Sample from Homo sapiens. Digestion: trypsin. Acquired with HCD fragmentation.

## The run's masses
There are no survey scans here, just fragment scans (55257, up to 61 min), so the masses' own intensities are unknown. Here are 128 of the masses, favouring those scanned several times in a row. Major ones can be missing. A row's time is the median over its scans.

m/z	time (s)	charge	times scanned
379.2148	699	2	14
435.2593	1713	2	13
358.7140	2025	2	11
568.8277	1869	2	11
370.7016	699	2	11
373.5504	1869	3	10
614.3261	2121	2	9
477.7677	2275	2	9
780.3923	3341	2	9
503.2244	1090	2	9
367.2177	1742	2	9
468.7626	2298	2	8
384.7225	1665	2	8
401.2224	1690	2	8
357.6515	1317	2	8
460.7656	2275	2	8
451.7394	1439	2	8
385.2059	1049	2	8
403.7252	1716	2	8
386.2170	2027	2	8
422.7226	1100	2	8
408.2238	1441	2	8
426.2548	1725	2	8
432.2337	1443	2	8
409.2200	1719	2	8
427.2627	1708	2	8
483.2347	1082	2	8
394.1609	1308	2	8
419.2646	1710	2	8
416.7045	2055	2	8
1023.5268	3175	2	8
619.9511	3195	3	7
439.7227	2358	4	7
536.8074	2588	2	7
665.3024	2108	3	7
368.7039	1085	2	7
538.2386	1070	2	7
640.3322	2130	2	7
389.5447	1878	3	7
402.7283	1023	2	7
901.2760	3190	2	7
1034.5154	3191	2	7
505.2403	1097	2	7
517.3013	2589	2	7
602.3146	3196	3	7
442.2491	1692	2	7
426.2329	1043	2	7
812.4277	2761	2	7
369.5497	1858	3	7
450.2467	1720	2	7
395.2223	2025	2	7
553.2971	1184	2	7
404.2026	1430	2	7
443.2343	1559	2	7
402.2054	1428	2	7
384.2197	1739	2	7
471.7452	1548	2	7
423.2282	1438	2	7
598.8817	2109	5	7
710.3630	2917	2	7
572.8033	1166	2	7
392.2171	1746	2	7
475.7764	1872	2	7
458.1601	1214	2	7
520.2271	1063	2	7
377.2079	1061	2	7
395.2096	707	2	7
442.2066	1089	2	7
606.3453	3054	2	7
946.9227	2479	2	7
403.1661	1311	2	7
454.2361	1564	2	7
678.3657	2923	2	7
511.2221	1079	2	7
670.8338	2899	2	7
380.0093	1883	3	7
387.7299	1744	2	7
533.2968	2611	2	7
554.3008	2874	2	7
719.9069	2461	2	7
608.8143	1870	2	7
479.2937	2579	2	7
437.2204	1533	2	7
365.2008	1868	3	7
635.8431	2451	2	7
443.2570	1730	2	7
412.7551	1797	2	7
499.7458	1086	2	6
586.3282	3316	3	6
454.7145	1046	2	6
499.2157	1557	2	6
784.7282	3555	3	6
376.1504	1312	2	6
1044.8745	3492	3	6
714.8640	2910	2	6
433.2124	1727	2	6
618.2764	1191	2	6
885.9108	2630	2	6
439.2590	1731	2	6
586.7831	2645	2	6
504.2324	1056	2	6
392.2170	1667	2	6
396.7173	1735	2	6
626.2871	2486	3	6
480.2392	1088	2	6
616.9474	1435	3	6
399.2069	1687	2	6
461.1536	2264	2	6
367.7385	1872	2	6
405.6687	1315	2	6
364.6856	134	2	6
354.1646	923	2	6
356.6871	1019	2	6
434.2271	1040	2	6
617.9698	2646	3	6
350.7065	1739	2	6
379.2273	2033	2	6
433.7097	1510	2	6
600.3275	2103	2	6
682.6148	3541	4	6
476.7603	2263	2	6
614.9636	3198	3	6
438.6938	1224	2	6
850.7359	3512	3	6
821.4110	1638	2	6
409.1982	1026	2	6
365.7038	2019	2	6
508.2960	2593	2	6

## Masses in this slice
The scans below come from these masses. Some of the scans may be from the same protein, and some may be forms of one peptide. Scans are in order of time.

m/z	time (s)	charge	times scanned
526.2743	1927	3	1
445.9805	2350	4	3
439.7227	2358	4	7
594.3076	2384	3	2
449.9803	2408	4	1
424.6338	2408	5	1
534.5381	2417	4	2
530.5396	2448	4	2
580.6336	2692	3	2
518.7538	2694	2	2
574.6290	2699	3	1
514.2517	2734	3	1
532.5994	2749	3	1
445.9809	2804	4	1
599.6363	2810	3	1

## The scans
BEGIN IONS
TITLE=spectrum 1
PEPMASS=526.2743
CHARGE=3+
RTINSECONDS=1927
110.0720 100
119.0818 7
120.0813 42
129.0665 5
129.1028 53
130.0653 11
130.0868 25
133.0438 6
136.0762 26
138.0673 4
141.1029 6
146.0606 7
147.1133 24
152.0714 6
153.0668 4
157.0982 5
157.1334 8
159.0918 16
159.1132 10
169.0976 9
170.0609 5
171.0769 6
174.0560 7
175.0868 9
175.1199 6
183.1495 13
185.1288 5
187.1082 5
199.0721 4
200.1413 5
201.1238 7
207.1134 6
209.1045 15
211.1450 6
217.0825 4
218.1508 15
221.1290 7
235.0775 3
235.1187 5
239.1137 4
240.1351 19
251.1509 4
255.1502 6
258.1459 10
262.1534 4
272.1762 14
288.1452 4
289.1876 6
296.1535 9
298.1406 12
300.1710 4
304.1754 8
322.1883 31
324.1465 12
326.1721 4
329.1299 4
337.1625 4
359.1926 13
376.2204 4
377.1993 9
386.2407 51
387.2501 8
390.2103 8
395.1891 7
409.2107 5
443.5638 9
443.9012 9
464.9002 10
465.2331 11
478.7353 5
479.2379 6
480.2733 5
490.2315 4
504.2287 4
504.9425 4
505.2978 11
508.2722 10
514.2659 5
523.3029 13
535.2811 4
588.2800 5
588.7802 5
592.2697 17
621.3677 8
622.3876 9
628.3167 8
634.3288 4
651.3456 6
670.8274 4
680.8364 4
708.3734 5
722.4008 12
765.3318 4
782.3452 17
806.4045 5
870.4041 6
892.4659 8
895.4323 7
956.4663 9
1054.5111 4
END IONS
ID: LAHWLSM(ox)AQHPAAK
Chance of being right: 0.99
Peaks accounted for: 110.0720 [imm H] | 129.1028 [y1-H2O] | 130.0868 [y1-NH3] | 147.1133 [y1] | 157.1334 [a2] | 159.0918 [imm W] | 185.1288 [b2] | 200.1413 [y2-H2O] | 201.1238 [y2-NH3] | 218.1508 [y2] | 240.1351 [internal PAA] | 262.1534 [y5++] | 289.1876 [y3] | 304.1754 [b3-H2O] | 322.1883 [b3] | 337.1625 [internal AQH] | 386.2407 [y4] | 464.9002 [y12+++] | 465.2331 [y12+++ isotope] | 478.7353 [y9++] | 479.2379 [y9++ isotope] | 480.2733 [a4] | 504.9425 [p-CH4SO+++] | 508.2722 [b4] | 523.3029 [y5] | 535.2811 [y10++] | 628.3167 [y11++] | 634.3288 [y6-NH3] | 722.4008 [y7] | 892.4659 [y9-CH4SO] | 956.4663 [y9] | 1054.5111 [b9]

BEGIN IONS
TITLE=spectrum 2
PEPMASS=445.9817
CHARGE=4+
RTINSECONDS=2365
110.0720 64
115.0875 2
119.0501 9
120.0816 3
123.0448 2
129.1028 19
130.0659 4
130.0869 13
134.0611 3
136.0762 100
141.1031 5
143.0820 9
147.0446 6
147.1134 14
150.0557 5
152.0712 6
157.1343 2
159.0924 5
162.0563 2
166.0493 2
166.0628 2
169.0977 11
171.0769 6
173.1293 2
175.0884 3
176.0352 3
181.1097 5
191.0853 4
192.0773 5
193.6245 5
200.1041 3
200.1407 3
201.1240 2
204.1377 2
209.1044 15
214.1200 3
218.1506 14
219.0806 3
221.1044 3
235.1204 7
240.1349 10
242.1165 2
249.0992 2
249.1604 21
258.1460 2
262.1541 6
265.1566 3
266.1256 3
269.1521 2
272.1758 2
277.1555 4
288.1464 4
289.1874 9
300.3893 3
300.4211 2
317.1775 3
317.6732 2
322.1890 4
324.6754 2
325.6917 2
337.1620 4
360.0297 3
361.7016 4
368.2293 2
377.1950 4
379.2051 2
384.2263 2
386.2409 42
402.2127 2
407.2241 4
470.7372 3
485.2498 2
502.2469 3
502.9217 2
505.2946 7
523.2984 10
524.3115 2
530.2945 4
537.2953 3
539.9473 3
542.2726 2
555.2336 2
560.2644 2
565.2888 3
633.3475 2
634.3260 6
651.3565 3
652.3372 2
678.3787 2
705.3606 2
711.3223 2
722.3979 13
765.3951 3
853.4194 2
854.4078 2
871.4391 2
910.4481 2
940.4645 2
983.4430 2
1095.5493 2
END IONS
Relative to scan 1, this peptide measures about 204.10 Da heavier. Recurring here: that scan's y1, y2, y3, y4, y5, y5++ and y7.
ID: YLAH(cam)WLSMAQHPAAK
Chance of being right: 0.65
Also possible: (cam)-YLAHWLSMAQHPAAK (0.05)
The fragments leave the site open.
Peaks accounted for, assuming the first: 110.0720 [imm H] | 115.0875 [internal AA-CO] | 129.1028 [y1-H2O] | 130.0869 [y1-NH3] | 136.0762 [imm Y] | 141.1031 [internal PA-CO] | 143.0820 [internal AA] | 147.1134 [y1] | 159.0924 [imm W] | 169.0977 [internal PA] | 191.0853 [internal SM-CO] | 193.6245 [y4++] | 200.1041 [internal AQ] | 200.1407 [y2-H2O] | 201.1240 [y2-NH3] | 218.1506 [y2] | 219.0806 [internal SM] | 235.1204 [internal HP] | 240.1349 [internal PAA] | 249.1604 [a2] | 262.1541 [y5++] | 266.1256 [internal AH(cam)] | 277.1555 [b2] | 289.1874 [y3] | 317.6732 [y6-NH3++] | 337.1620 [internal AQH] | 361.7016 [y7++] | 368.2293 [y4-H2O] | 377.1950 [internal HPAA] | 386.2409 [y4] | 470.7372 [y9++] | 502.2469 [y13+++] | 523.2984 [y5] | 539.9473 [y14+++] | 542.2726 [b4] | 565.2888 [internal LAH(cam)W] | 634.3260 [y6-NH3] | 651.3565 [y6] | 705.3606 [y7-NH3] | 722.3979 [y7] | 910.4481 [b7-H2O] | 940.4645 [y9]

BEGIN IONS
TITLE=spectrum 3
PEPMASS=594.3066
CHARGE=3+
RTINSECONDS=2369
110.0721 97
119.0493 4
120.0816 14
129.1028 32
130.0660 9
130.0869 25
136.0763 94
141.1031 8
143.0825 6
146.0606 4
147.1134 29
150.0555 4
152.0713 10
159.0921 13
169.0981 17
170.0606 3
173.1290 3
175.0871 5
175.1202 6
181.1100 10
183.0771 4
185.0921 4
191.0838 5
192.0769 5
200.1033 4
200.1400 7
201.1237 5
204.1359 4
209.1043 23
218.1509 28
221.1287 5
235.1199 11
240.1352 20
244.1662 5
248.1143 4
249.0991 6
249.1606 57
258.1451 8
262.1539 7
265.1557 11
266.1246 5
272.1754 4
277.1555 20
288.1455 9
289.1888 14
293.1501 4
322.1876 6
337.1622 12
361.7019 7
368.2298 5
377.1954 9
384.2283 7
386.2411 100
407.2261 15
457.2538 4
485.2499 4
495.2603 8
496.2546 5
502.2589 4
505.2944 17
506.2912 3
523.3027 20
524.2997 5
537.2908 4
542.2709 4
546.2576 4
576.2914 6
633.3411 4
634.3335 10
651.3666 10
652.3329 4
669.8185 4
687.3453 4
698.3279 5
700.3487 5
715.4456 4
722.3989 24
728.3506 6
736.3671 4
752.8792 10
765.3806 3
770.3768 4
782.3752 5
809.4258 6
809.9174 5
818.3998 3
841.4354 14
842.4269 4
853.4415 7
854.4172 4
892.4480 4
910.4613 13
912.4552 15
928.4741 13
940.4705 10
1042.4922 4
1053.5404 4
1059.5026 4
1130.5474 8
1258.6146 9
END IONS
Against scan 1, this peptide measures about 204.10 Da heavier. Shared peaks include scan 1's y1, y2, y3, y4, y5, y5++ and y7. Shifted by that mass: scan 1's b9 to 1258.6146 (b10 here).
ID: YLAH(cam)WLSMAQHPAAK
Chance of being right: 0.70
Peaks accounted for: 110.0721 [imm H] | 129.1028 [y1-H2O] | 130.0869 [y1-NH3] | 136.0763 [imm Y] | 141.1031 [internal PA-CO] | 143.0825 [internal AA] | 147.1134 [y1] | 159.0921 [imm W] | 169.0981 [internal PA] | 200.1033 [internal AQ] | 200.1400 [y2-H2O] | 201.1237 [y2-NH3] | 218.1509 [y2] | 235.1199 [internal HP] | 240.1352 [internal PAA] | 249.1606 [a2] | 262.1539 [y5++] | 266.1246 [internal AH(cam)] | 277.1555 [b2] | 289.1888 [y3] | 337.1622 [internal AQH] | 361.7019 [y7++] | 368.2298 [y4-H2O] | 377.1954 [internal HPAA] | 386.2411 [y4] | 502.2589 [y13+++] | 523.3027 [y5] | 542.2709 [b4] | 634.3335 [y6-NH3] | 651.3666 [y6] | 698.3279 [b11++] | 722.3989 [y7] | 728.3506 [b5] | 752.8792 [y13++] | 782.3752 [b13++] | 809.4258 [y14++] | 841.4354 [b6] | 853.4415 [y8] | 910.4613 [b7-H2O] | 928.4741 [b7] | 940.4705 [y9] | 1053.5404 [y10] | 1059.5026 [b8] | 1130.5474 [b9] | 1258.6146 [b10]

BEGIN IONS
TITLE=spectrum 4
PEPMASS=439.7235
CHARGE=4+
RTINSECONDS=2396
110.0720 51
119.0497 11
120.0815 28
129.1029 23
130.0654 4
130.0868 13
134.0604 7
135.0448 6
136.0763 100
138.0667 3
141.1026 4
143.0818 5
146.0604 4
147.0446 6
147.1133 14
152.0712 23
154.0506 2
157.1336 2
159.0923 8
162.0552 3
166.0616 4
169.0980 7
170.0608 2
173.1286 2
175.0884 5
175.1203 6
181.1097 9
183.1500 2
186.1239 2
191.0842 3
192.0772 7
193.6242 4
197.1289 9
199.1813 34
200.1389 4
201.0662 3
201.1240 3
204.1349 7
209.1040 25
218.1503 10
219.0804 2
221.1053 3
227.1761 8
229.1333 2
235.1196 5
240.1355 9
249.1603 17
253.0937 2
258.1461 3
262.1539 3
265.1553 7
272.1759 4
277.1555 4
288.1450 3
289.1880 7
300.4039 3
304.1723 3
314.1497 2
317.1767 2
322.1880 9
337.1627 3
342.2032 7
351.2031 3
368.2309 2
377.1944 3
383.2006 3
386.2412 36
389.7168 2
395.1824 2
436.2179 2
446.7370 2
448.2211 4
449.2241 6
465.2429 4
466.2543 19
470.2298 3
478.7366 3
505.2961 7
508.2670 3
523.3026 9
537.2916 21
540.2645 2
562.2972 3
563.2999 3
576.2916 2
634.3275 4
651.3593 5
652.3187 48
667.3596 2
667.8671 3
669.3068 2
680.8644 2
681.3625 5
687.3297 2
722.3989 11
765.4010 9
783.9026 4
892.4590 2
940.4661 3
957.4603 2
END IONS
ID: YLAHW(ox)LSM(ox)AQHPAAK
Chance of being right: 0.45
Also possible: YLAH(ox)WLSM(ox)AQHPAAK (0.25)
The fragments leave the site open.
Peaks accounted for, assuming the first: 110.0720 [imm H] | 129.1029 [y1-H2O] | 130.0868 [y1-NH3] | 136.0763 [imm Y] | 147.1133 [y1] | 159.0923 [imm W] | 193.6242 [y4++] | 200.1389 [y2-H2O] | 201.1240 [y2-NH3] | 218.1503 [y2] | 240.1355 [internal PAA] | 249.1603 [a2] | 262.1539 [y5++] | 277.1555 [b2] | 289.1880 [y3] | 322.1880 [internal LAH] | 337.1627 [internal AQH] | 368.2309 [y4-H2O] | 377.1944 [internal HPAA] | 386.2412 [y4] | 446.7370 [y9-CH4SO++] | 470.2298 [y12+++] | 478.7366 [y9++] | 523.3026 [y5] | 634.3275 [y6-NH3] | 651.3593 [y6] | 687.3297 [b5] | 722.3989 [y7]

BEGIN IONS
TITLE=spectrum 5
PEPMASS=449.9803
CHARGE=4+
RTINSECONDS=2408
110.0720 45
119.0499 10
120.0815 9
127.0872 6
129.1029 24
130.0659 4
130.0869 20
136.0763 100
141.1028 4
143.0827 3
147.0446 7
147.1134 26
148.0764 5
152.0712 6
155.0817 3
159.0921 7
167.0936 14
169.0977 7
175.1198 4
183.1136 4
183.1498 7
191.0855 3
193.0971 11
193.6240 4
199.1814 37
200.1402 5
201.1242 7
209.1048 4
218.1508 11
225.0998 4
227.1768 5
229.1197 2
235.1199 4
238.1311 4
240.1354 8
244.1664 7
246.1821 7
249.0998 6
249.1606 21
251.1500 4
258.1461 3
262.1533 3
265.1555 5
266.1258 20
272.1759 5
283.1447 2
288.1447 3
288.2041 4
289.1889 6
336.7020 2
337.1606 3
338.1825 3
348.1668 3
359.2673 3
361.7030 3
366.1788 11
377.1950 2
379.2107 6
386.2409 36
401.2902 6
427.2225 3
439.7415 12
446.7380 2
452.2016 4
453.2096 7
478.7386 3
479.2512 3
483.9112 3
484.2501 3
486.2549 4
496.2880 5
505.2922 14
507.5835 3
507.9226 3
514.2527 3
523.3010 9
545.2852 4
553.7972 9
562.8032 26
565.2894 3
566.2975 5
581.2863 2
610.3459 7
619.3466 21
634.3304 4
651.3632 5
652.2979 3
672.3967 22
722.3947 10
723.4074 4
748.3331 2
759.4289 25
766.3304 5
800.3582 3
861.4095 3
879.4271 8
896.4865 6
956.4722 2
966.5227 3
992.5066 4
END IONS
ID: (cam)-YLAHWLSM(ox)AQHPAAK
Chance of being right: 0.50
Also possible: YLAH(cam)WLSM(ox)AQHPAAK (0.20)
The fragments leave the site open.
Peaks accounted for, assuming the first: 110.0720 [imm H] | 129.1029 [y1-H2O] | 130.0869 [y1-NH3] | 136.0763 [imm Y] | 147.1134 [y1] | 159.0921 [imm W] | 193.0971 [a1] | 193.6240 [y4++] | 200.1402 [y2-H2O] | 201.1242 [y2-NH3] | 218.1508 [y2] | 240.1354 [internal PAA] | 262.1533 [y5++] | 289.1889 [y3] | 337.1606 [internal AQH] | 361.7030 [y7++] | 377.1950 [internal HPAA] | 386.2409 [y4] | 446.7380 [y9-CH4SO++] | 478.7386 [y9++] | 523.3010 [y5] | 634.3304 [y6-NH3] | 651.3632 [y6] | 722.3947 [y7] | 956.4722 [y9]

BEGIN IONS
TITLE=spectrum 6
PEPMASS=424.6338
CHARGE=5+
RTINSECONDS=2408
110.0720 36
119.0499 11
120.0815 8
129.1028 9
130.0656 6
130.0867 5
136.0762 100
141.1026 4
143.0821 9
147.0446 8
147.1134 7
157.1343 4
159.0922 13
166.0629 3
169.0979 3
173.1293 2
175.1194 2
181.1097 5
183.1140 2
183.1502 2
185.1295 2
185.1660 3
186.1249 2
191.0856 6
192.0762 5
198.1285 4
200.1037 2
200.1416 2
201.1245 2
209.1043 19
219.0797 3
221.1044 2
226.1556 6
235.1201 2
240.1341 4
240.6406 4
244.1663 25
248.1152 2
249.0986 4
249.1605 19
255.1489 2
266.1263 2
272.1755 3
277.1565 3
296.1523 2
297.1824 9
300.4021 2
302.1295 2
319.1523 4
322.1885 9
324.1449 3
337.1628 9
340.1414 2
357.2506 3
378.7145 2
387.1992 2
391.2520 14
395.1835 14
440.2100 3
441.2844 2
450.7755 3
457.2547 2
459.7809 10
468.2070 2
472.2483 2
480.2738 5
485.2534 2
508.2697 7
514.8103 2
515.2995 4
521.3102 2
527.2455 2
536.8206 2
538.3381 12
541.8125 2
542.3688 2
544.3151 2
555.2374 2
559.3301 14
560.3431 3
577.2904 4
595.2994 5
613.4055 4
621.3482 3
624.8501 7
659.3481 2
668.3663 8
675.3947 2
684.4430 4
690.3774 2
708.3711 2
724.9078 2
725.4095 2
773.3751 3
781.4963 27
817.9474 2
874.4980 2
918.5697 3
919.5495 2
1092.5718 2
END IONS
ID: YLAHWLSMAQHPAAK(cam)LPK
Chance of being right: 0.90
Peaks accounted for: 110.0720 [imm H] | 129.1028 [y1-H2O] | 130.0867 [y1-NH3] | 136.0762 [imm Y] | 141.1026 [internal PA-CO] | 143.0821 [internal AA] | 147.1134 [y1] | 157.1343 [internal LA-CO] | 159.0922 [imm W] | 169.0979 [internal PA] | 173.1293 [internal LS-CO] | 181.1097 [internal AH-CO] | 183.1140 [internal LS-H2O] | 185.1295 [internal LA] | 191.0856 [internal SM-CO] | 200.1037 [internal AQ] | 201.1245 [internal LS] | 209.1043 [internal AH] | 219.0797 [internal SM] | 226.1556 [y2-H2O] | 235.1201 [internal HP] | 240.1341 [internal PAA] | 244.1663 [y2] | 249.1605 [a2] | 266.1263 [internal QH] | 277.1565 [b2] | 296.1523 [internal HW-CO] | 322.1885 [internal LAH] | 324.1449 [internal HW] | 337.1628 [internal AQH] | 357.2506 [y3] | 391.2520 [y7++] | 395.1835 [internal AHW] | 441.2844 [internal AAK(cam)L] | 457.2547 [a4] | 459.7809 [y8++] | 468.2070 [internal MAQH] | 485.2534 [b4] | 508.2697 [internal LAHW] | 515.2995 [y9-NH3++] | 538.3381 [internal PAAK(cam)L] | 542.3688 [y4] | 559.3301 [y10++] | 613.4055 [y5] | 624.8501 [y11++] | 668.3663 [y12++] | 684.4430 [y6] | 724.9078 [y13++] | 725.4095 [y13++ isotope] | 781.4963 [y7] | 817.9474 [y14++]

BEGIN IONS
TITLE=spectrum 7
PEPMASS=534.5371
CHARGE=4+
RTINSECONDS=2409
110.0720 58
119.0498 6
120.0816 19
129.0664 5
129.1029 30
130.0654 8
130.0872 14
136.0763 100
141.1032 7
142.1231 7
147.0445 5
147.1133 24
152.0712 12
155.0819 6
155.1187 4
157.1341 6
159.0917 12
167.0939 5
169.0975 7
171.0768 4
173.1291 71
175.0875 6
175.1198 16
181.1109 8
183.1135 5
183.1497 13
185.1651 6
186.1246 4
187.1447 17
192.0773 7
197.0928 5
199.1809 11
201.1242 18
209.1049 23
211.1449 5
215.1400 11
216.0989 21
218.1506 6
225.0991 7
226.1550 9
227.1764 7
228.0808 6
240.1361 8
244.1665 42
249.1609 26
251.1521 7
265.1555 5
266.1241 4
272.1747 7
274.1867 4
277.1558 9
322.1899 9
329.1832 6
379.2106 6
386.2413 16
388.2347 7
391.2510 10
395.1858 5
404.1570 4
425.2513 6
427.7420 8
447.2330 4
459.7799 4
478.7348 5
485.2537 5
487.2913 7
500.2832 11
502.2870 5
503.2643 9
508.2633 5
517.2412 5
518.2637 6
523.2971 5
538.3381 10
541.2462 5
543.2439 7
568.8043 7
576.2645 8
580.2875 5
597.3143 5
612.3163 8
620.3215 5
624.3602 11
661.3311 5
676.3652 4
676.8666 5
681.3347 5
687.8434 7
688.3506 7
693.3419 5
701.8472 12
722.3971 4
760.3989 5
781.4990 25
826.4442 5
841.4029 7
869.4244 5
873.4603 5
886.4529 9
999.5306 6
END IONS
ID: YLAHWLSM(ox)AQHPAAK(cam)LPK
Chance of being right: 0.35
Peaks accounted for: 110.0720 [imm H] | 129.1029 [y1-H2O] | 130.0872 [y1-NH3] | 136.0763 [imm Y] | 147.1133 [y1] | 159.0917 [imm W] | 226.1550 [y2-H2O] | 240.1361 [internal PAA] | 244.1665 [y2] | 249.1609 [a2] | 277.1558 [b2] | 322.1899 [internal LAH] | 391.2510 [y7++] | 395.1858 [internal AHW] | 425.2513 [internal PAAK(cam)] | 459.7799 [y8++] | 485.2537 [b4] | 538.3381 [internal PAAK(cam)L] | 676.3652 [y12++] | 676.8666 [y12++ isotope] | 781.4990 [y7]

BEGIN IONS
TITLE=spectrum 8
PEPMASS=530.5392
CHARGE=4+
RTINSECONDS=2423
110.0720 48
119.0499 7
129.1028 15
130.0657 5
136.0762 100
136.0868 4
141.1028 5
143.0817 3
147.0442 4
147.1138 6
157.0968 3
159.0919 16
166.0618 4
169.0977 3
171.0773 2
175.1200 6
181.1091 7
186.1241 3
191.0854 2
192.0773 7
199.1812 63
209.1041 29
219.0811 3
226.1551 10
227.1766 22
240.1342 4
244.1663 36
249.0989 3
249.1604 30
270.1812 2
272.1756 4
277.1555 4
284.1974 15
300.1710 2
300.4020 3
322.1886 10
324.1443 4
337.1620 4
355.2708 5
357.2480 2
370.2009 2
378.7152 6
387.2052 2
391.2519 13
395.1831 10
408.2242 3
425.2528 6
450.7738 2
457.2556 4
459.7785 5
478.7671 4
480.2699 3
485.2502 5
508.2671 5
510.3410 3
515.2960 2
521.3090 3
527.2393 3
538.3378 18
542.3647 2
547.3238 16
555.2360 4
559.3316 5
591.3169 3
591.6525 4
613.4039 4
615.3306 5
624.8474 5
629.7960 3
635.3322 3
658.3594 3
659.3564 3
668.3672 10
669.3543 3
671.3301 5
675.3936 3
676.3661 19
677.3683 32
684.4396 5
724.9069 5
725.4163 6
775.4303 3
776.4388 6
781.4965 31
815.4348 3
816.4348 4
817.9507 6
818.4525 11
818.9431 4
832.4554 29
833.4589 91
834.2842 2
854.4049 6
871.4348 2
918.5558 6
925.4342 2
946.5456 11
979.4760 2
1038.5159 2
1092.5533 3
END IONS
Same neutral mass as scan 6, in a different charge state and at about the same time. The peaks in common include scan 6's y7, y7++, y8++, y10++, y11++, y12++, y13++ and y14++.
ID: YLAHWLSMAQHPAAK(cam)LPK
Chance of being right: 0.90
Peaks accounted for: 110.0720 [imm H] | 129.1028 [y1-H2O] | 136.0762 [imm Y] | 147.1138 [y1] | 159.0919 [imm W] | 226.1551 [y2-H2O] | 240.1342 [internal PAA] | 244.1663 [y2] | 249.1604 [a2] | 277.1555 [b2] | 322.1886 [internal LAH] | 337.1620 [internal AQH] | 357.2480 [y3] | 387.2052 [internal WLS] | 391.2519 [y7++] | 395.1831 [internal AHW] | 425.2528 [internal PAAK(cam)] | 457.2556 [a4] | 459.7785 [y8++] | 485.2502 [b4] | 508.2671 [internal LAHW] | 515.2960 [y9-NH3++] | 538.3378 [internal PAAK(cam)L] | 542.3647 [y4] | 559.3316 [y10++] | 591.3169 [y15+++] | 591.6525 [y15+++ isotope] | 613.4039 [y5] | 624.8474 [y11++] | 659.3564 [y12-H2O++] | 668.3672 [y12++] | 671.3301 [b5] | 684.4396 [y6] | 724.9069 [y13++] | 781.4965 [y7] | 817.9507 [y14++] | 818.4525 [y14++ isotope] | 871.4348 [b7] | 918.5558 [y8]

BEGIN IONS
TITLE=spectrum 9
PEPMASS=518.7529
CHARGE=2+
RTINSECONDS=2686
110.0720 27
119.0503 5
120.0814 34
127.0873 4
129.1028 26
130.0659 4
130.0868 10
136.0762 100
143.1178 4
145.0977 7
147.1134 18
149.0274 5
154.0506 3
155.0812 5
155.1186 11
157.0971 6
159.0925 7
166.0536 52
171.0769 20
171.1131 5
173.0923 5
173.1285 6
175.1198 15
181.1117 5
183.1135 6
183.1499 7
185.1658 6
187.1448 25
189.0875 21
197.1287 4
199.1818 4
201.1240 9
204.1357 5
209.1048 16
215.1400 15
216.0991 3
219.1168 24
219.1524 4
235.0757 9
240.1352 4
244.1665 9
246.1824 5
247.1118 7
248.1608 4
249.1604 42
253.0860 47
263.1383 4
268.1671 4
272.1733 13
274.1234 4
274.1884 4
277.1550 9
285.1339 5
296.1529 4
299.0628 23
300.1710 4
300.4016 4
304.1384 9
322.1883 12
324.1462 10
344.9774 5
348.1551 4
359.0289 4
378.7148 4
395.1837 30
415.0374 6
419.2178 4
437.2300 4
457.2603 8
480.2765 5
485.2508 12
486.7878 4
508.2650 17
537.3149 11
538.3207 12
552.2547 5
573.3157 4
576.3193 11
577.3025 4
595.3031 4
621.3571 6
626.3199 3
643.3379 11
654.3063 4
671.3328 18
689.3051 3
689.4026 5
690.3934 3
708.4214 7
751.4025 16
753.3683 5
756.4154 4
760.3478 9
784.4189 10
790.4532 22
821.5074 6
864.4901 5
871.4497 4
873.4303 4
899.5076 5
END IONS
Relative to scan 8, this peptide measures about 1082.64 Da lighter. Recurring here: that scan's b2, b4, b5 and b7.
ID: YLAHWLSM(ox)
Chance of being right: 0.99
Peaks accounted for: 110.0720 [imm H] | 136.0762 [imm Y] | 159.0925 [imm W] | 166.0536 [y1] | 189.0875 [y2-CH4SO] | 235.0757 [y2-H2O] | 249.1604 [a2] | 253.0860 [y2] | 277.1550 [b2] | 322.1883 [internal LAH] | 395.1837 [internal AHW] | 437.2300 [internal HWL] | 457.2603 [a4] | 485.2508 [b4] | 508.2650 [internal LAHW] | 552.2547 [y4] | 643.3379 [a5] | 671.3328 [b5] | 689.3051 [y5] | 760.3478 [y6] | 784.4189 [b6] | 871.4497 [b7] | 873.4303 [y7]

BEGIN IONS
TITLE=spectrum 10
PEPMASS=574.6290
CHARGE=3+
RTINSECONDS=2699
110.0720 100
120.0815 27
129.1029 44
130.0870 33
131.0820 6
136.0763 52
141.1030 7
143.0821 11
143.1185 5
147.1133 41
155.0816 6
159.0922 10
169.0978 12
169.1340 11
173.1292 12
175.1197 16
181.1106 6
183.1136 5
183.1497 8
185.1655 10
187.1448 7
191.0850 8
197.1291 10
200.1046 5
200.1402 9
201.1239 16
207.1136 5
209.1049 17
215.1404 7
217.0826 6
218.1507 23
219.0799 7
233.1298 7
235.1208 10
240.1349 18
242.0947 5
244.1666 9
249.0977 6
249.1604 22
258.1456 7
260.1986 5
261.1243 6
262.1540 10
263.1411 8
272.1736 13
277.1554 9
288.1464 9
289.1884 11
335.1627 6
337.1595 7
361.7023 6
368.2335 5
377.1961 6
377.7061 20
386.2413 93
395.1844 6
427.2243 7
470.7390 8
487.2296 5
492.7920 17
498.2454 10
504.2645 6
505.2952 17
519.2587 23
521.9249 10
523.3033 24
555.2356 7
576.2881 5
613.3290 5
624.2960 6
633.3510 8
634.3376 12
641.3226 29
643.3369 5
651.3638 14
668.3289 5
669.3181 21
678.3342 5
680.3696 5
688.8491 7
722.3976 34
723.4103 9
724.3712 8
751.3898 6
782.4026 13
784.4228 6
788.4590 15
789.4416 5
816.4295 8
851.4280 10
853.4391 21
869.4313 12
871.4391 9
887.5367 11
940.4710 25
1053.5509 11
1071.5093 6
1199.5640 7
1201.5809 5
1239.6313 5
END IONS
ID: YLAHW(ox)LS(-h2o)MAQHPAAK
Chance of being right: 0.45
Also possible: YLAH(ox)WLS(-h2o)MAQHPAAK (0.25); YLAHWLS(-h2o)M(ox)AQHPAAK (0.15)
The fragments leave the site open.
Peaks accounted for, assuming the first: 110.0720 [imm H] | 129.1029 [y1-H2O] | 130.0870 [y1-NH3] | 136.0763 [imm Y] | 141.1030 [internal PA-CO] | 143.0821 [internal AA] | 147.1133 [y1] | 159.0922 [imm W] | 169.0978 [internal PA] | 181.1106 [internal AH-CO] | 183.1136 [internal LS(-h2o)] | 200.1046 [internal AQ] | 200.1402 [y2-H2O] | 201.1239 [y2-NH3] | 209.1049 [internal AH] | 218.1507 [y2] | 235.1208 [internal HP] | 240.1349 [internal PAA] | 249.1604 [a2] | 262.1540 [y5++] | 277.1554 [b2] | 289.1884 [y3] | 335.1627 [b5-H2O++] | 361.7023 [y7++] | 368.2335 [y4-H2O] | 377.1961 [internal HPAA] | 386.2413 [y4] | 427.2243 [y8++] | 523.3033 [y5] | 634.3376 [y6-NH3] | 651.3638 [y6] | 669.3181 [b5-H2O] | 722.3976 [y7] | 782.4026 [b6-H2O] | 851.4280 [b7-H2O] | 853.4391 [y8] | 869.4313 [b7] | 1071.5093 [b9] | 1199.5640 [b10]

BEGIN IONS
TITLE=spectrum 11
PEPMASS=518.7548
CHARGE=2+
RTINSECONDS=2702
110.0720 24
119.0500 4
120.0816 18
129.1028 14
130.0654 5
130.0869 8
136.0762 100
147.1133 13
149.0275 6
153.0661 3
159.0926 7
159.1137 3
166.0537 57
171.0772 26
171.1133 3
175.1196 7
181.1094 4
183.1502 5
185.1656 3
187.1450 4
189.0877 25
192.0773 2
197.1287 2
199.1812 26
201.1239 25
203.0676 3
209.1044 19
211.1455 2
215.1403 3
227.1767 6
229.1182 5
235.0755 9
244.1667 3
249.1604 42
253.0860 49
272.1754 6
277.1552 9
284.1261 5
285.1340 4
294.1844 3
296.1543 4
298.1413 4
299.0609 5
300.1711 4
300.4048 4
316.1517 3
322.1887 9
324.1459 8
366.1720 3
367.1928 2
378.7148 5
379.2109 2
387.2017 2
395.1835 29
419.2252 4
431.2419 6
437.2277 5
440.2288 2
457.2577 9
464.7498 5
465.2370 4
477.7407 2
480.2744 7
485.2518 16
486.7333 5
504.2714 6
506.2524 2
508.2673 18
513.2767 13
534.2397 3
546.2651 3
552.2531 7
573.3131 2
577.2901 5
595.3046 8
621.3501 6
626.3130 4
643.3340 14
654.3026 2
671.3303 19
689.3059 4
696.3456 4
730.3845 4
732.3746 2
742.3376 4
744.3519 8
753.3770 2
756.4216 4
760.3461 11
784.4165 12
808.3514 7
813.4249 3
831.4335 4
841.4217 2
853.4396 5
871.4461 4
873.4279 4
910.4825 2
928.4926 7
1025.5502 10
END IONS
The same precursor as scan 9 and at about the same time. Shared peaks include that scan's b6, b7, y1, y2, y4, y5, y6 and y7.
ID: YLAHWLSM(ox)
Chance of being right: 0.99
Peaks accounted for: 110.0720 [imm H] | 136.0762 [imm Y] | 159.0926 [imm W] | 166.0537 [y1] | 181.1094 [internal AH-CO] | 189.0877 [y2-CH4SO] | 201.1239 [internal LS] | 209.1044 [internal AH] | 235.0755 [y2-H2O] | 249.1604 [a2] | 253.0860 [y2] | 272.1754 [internal WL-CO] | 277.1552 [b2] | 300.1711 [internal WL] | 322.1887 [internal LAH] | 324.1459 [internal HW] | 366.1720 [y3] | 387.2017 [internal WLS] | 395.1835 [internal AHW] | 437.2277 [internal HWL] | 457.2577 [a4] | 485.2518 [b4] | 508.2673 [internal LAHW] | 534.2397 [y4-H2O] | 552.2531 [y4] | 643.3340 [a5] | 671.3303 [b5] | 689.3059 [y5] | 696.3456 [y6-CH4SO] | 742.3376 [y6-H2O] | 756.4216 [a6] | 760.3461 [y6] | 784.4165 [b6] | 853.4396 [b7-H2O] | 871.4461 [b7] | 873.4279 [y7]

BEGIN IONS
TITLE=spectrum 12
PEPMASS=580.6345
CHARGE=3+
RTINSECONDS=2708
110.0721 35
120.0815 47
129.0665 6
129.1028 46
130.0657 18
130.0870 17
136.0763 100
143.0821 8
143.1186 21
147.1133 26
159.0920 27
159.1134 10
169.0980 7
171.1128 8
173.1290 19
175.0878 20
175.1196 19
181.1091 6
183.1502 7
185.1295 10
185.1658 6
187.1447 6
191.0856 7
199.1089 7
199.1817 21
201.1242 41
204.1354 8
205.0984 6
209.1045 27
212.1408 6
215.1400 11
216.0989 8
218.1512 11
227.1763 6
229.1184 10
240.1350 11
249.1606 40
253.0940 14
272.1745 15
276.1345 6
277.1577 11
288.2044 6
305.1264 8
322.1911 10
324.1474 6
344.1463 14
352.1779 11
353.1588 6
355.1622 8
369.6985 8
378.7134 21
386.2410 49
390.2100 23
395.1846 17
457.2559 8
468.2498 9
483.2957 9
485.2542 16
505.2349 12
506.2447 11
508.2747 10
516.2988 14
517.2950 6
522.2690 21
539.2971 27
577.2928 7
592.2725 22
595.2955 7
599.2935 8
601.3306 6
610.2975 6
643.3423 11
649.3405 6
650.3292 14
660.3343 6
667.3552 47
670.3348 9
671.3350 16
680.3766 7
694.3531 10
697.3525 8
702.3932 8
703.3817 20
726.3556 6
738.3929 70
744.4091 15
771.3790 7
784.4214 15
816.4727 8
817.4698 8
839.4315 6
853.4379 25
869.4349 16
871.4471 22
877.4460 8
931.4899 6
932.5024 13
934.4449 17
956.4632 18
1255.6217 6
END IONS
Against scan 1, the neutral mass is about 163.08 Da heavier. The peaks in common include that scan's y1, y2, y4 and y9.
ID: YLAHWLSMAQH(ox)PAAK
Chance of being right: 0.90
Peaks accounted for: 110.0721 [imm H] | 129.1028 [y1-H2O] | 130.0870 [y1-NH3] | 136.0763 [imm Y] | 143.0821 [internal AA] | 147.1133 [y1] | 159.0920 [imm W] | 169.0980 [internal PA] | 181.1091 [internal AH-CO] | 185.1295 [internal LA] | 201.1242 [y2-NH3] | 209.1045 [internal AH] | 218.1512 [y2] | 240.1350 [internal PAA] | 249.1606 [a2] | 277.1577 [b2] | 322.1911 [internal LAH] | 324.1474 [internal HW] | 353.1588 [internal AQH(ox)] | 369.6985 [y7++] | 386.2410 [y4] | 395.1846 [internal AHW] | 457.2559 [a4] | 485.2542 [b4] | 522.2690 [y5-NH3] | 539.2971 [y5] | 643.3423 [a5] | 650.3292 [y6-NH3] | 667.3552 [y6] | 671.3350 [b5] | 726.3556 [b12++] | 738.3929 [y7] | 784.4214 [b6] | 853.4379 [b7-H2O] | 869.4349 [y8] | 871.4471 [b7] | 956.4632 [y9] | 1255.6217 [y11]

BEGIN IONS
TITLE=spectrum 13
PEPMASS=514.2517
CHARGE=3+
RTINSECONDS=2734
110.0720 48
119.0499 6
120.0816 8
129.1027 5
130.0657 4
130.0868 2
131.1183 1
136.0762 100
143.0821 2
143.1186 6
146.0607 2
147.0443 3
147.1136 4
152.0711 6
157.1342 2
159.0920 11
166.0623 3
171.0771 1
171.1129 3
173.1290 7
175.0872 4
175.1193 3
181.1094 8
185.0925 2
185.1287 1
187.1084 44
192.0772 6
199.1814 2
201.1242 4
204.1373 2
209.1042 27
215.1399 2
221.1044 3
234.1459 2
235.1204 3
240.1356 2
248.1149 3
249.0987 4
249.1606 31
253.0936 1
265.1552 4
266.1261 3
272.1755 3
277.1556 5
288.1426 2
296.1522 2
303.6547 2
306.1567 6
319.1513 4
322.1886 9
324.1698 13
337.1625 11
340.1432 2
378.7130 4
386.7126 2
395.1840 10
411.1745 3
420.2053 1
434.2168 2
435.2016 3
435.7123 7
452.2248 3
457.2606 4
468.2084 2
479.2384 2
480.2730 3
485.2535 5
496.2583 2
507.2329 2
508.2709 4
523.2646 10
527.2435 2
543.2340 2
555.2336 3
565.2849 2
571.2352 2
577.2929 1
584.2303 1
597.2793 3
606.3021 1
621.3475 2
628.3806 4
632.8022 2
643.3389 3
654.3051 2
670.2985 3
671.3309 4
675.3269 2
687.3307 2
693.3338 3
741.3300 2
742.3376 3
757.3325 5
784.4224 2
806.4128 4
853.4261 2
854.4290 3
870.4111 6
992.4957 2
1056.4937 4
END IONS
Compared with scan 12, the neutral mass is about 199.15 Da lighter. Recurring here: that scan's b2, b4, b5 and b6. Moved by the same mass: scan 12's y8 to 670.2985 (y6 here), y9 to 757.3325 (y7 here), y11 to 1056.4937 (y9 here).
ID: YLAHWLSM(ox)AQHPA
Chance of being right: 0.99
Peaks accounted for: 110.0720 [imm H] | 136.0762 [imm Y] | 157.1342 [internal LA-CO] | 159.0920 [imm W] | 173.1290 [internal LS-CO] | 181.1094 [internal AH-CO] | 185.1287 [internal LA] | 187.1084 [y2] | 201.1242 [internal LS] | 209.1042 [internal AH] | 235.1204 [internal HP] | 249.1606 [a2] | 266.1261 [internal QH] | 277.1556 [b2] | 306.1567 [y3-H2O] | 322.1886 [internal LAH] | 324.1698 [y3] | 337.1625 [internal AQH] | 395.1840 [internal AHW] | 434.2168 [y4-H2O] | 435.2016 [y4-NH3] | 435.7123 [y8++] | 452.2248 [y4] | 457.2606 [a4] | 485.2535 [b4] | 508.2709 [internal LAHW] | 523.2646 [y5] | 565.2849 [y10-CH4SO++] | 597.2793 [y10++] | 606.3021 [y6-CH4SO] | 632.8022 [y11++] | 643.3389 [a5] | 670.2985 [y6] | 671.3309 [b5] | 693.3338 [y7-CH4SO] | 757.3325 [y7] | 784.4224 [b6] | 806.4128 [y8-CH4SO] | 853.4261 [b7-H2O] | 870.4111 [y8] | 992.4957 [y9-CH4SO] | 1056.4937 [y9]

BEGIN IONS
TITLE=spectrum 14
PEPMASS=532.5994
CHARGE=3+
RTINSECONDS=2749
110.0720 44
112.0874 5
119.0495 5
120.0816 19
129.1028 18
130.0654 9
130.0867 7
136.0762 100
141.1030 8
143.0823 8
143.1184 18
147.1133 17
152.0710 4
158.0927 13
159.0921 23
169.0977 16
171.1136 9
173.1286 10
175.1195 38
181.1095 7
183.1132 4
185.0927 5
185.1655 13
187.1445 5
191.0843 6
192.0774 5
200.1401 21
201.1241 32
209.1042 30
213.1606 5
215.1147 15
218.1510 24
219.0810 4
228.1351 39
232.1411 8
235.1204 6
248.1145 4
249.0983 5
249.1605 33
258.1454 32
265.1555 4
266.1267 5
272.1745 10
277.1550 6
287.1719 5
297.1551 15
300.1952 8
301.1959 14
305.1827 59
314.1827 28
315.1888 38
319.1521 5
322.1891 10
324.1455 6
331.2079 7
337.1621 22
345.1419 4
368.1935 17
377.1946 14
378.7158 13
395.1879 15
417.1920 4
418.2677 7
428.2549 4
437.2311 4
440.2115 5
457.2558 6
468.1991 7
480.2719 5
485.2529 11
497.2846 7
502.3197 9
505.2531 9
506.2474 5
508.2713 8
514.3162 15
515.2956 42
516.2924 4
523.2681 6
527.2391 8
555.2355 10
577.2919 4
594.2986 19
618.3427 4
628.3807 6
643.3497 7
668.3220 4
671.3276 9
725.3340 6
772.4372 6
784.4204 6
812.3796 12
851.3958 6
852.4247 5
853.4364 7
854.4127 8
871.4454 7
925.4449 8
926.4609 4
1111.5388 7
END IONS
Against scan 8, this peptide measures about 523.35 Da lighter. Shared peaks include scan 8's b2, b4, b5 and b7. Moved by the same mass: that scan's y7 to 258.1454 (y3 here).
ID: YLAHWLSMAQHPAA
Chance of being right: 0.98
Peaks accounted for: 110.0720 [imm H] | 136.0762 [imm Y] | 143.0823 [y2-H2O] | 159.0921 [imm W] | 249.1605 [a2] | 258.1454 [y3] | 277.1550 [b2] | 322.1891 [internal LAH] | 337.1621 [internal AQH] | 377.1946 [y4-H2O] | 437.2311 [internal HWL] | 457.2558 [a4] | 485.2529 [b4] | 508.2713 [internal LAHW] | 523.2681 [y5] | 594.2986 [y6] | 671.3276 [b5] | 725.3340 [y7] | 784.4204 [b6] | 812.3796 [y8] | 853.4364 [b7-H2O] | 871.4454 [b7] | 925.4449 [y9] | 1111.5388 [y10]

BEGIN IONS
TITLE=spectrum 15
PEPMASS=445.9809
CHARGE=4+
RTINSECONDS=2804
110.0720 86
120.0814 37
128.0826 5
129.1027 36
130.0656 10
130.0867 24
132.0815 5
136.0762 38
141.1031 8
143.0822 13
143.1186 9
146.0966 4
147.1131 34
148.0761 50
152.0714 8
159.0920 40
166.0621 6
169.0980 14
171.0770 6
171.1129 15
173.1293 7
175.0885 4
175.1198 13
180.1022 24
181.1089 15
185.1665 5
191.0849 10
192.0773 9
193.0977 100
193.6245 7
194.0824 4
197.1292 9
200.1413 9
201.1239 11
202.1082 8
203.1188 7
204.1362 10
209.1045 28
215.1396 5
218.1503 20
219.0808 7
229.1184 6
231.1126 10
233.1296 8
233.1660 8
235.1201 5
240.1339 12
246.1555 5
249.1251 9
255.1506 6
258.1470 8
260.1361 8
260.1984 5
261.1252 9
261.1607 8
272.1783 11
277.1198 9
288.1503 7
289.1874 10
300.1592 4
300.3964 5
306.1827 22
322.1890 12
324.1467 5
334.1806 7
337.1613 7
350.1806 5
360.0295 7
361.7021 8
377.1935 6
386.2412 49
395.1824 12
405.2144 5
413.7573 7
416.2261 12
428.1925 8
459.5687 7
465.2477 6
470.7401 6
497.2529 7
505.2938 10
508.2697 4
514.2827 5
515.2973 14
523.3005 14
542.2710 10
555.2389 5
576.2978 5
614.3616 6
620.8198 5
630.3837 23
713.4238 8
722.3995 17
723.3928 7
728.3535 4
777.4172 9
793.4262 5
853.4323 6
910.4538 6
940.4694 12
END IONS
Compared with scan 12, the neutral mass is about 41.01 Da heavier. The peaks in common include that scan's y1, y2 and y4.
ID: (cam)-YLAHWLSMAQHPAAK
Chance of being right: 0.65
Also possible: YLAH(cam)WLSMAQHPAAK (0.05)
The fragments leave the site open.
Peaks accounted for, assuming the first: 110.0720 [imm H] | 129.1027 [y1-H2O] | 130.0867 [y1-NH3] | 136.0762 [imm Y] | 141.1031 [internal PA-CO] | 143.0822 [internal AA] | 147.1131 [y1] | 159.0920 [imm W] | 169.0980 [internal PA] | 181.1089 [internal AH-CO] | 191.0849 [internal SM-CO] | 193.0977 [a1] | 193.6245 [y4++] | 200.1413 [y2-H2O] | 201.1239 [y2-NH3] | 209.1045 [internal AH] | 218.1503 [y2] | 219.0808 [internal SM] | 235.1201 [internal HP] | 240.1339 [internal PAA] | 289.1874 [y3] | 306.1827 [a2] | 322.1890 [internal LAH] | 324.1467 [internal HW] | 334.1806 [b2] | 337.1613 [internal AQH] | 361.7021 [y7++] | 377.1935 [internal HPAA] | 386.2412 [y4] | 395.1824 [internal AHW] | 405.2144 [b3] | 459.5687 [y12+++] | 470.7401 [y9++] | 508.2697 [internal LAHW] | 514.2827 [a4] | 523.3005 [y5] | 542.2710 [b4] | 722.3995 [y7] | 728.3535 [b5] | 853.4323 [y8] | 910.4538 [b7-H2O] | 940.4694 [y9]

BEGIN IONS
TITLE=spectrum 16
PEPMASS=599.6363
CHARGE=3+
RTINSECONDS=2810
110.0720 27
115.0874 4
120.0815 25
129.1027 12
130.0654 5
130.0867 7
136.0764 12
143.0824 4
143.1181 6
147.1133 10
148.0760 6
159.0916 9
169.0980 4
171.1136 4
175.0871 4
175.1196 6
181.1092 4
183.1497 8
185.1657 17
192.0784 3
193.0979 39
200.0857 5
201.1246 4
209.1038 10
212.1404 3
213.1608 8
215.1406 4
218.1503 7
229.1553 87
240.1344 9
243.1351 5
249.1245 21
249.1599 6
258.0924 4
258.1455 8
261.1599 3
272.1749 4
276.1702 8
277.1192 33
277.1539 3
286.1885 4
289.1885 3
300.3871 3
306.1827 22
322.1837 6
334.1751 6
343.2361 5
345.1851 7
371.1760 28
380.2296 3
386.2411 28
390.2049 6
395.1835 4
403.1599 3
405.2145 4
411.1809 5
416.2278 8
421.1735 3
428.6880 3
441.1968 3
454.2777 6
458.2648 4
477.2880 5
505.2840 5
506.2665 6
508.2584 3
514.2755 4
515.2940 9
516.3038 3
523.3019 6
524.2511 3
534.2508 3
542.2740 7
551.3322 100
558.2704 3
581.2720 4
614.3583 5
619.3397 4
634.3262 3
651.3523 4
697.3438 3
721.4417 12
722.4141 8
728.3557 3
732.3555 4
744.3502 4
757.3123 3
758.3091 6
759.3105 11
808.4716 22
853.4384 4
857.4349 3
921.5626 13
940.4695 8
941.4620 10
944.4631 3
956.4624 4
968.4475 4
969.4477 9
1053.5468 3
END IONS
Against scan 12, the neutral mass is about 57.01 Da heavier. The peaks in common include that scan's y1, y2 and y4.
ID: (cam)-YLAHW(ox)LSMAQHPAAK
Chance of being right: 0.60
Also possible: (cam)-YLAH(ox)WLSMAQHPAAK (0.15)
The fragments leave the site open.
Peaks accounted for, assuming the first: 110.0720 [imm H] | 129.1027 [y1-H2O] | 130.0867 [y1-NH3] | 136.0764 [imm Y] | 147.1133 [y1] | 159.0916 [imm W] | 193.0979 [a1] | 201.1246 [y2-NH3] | 218.1503 [y2] | 240.1344 [internal PAA] | 289.1885 [y3] | 306.1827 [a2] | 334.1751 [b2] | 386.2411 [y4] | 405.2145 [b3] | 411.1809 [internal AHW(ox)] | 506.2665 [y5-NH3] | 514.2755 [a4] | 523.3019 [y5] | 542.2740 [b4] | 634.3262 [y6-NH3] | 651.3523 [y6] | 744.3502 [b5] | 853.4384 [y8] | 857.4349 [b6] | 940.4695 [y9] | 944.4631 [b7] | 1053.5468 [y10]

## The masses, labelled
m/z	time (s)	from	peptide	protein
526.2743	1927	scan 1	LAHWLSM(ox)AQHPAAK	PCK1
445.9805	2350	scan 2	YLAH(cam)WLSMAQHPAAK (uncertain)	PCK1, if the peptide is right
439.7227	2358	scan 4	YLAHW(ox)LSM(ox)AQHPAAK (only a guess)	PCK1, if the peptide is right
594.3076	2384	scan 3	YLAH(cam)WLSMAQHPAAK (uncertain)	PCK1, if the peptide is right
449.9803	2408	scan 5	(cam)-YLAHWLSM(ox)AQHPAAK (only a guess)	PCK1, if the peptide is right
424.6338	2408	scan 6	YLAHWLSMAQHPAAK(cam)LPK	PCK1
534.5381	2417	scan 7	YLAHWLSM(ox)AQHPAAK(cam)LPK (only a guess)	PCK1, if the peptide is right
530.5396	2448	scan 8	YLAHWLSMAQHPAAK(cam)LPK	PCK1
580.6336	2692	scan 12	YLAHWLSMAQH(ox)PAAK	PCK1
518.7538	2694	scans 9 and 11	YLAHWLSM(ox)	PCK1
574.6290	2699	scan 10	YLAHW(ox)LS(-h2o)MAQHPAAK (site uncertain)	PCK1
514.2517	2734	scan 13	YLAHWLSM(ox)AQHPA	PCK1
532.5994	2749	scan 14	YLAHWLSMAQHPAA	PCK1
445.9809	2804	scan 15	(cam)-YLAHWLSMAQHPAAK (uncertain)	PCK1, if the peptide is right
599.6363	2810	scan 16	(cam)-YLAHW(ox)LSMAQHPAAK (uncertain)	PCK1, if the peptide is right

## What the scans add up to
- Scans 1, 6, 8, 9, 10, 11, 12, 13 and 14: 6 peptides of Phosphoenolpyruvate carboxykinase, cytosolic [GTP] (PCK1, P35558). These scans cover residues 493-510 of its 622 residues. Scans 2, 3, 4, 5, 7, 15 and 16 may belong here too.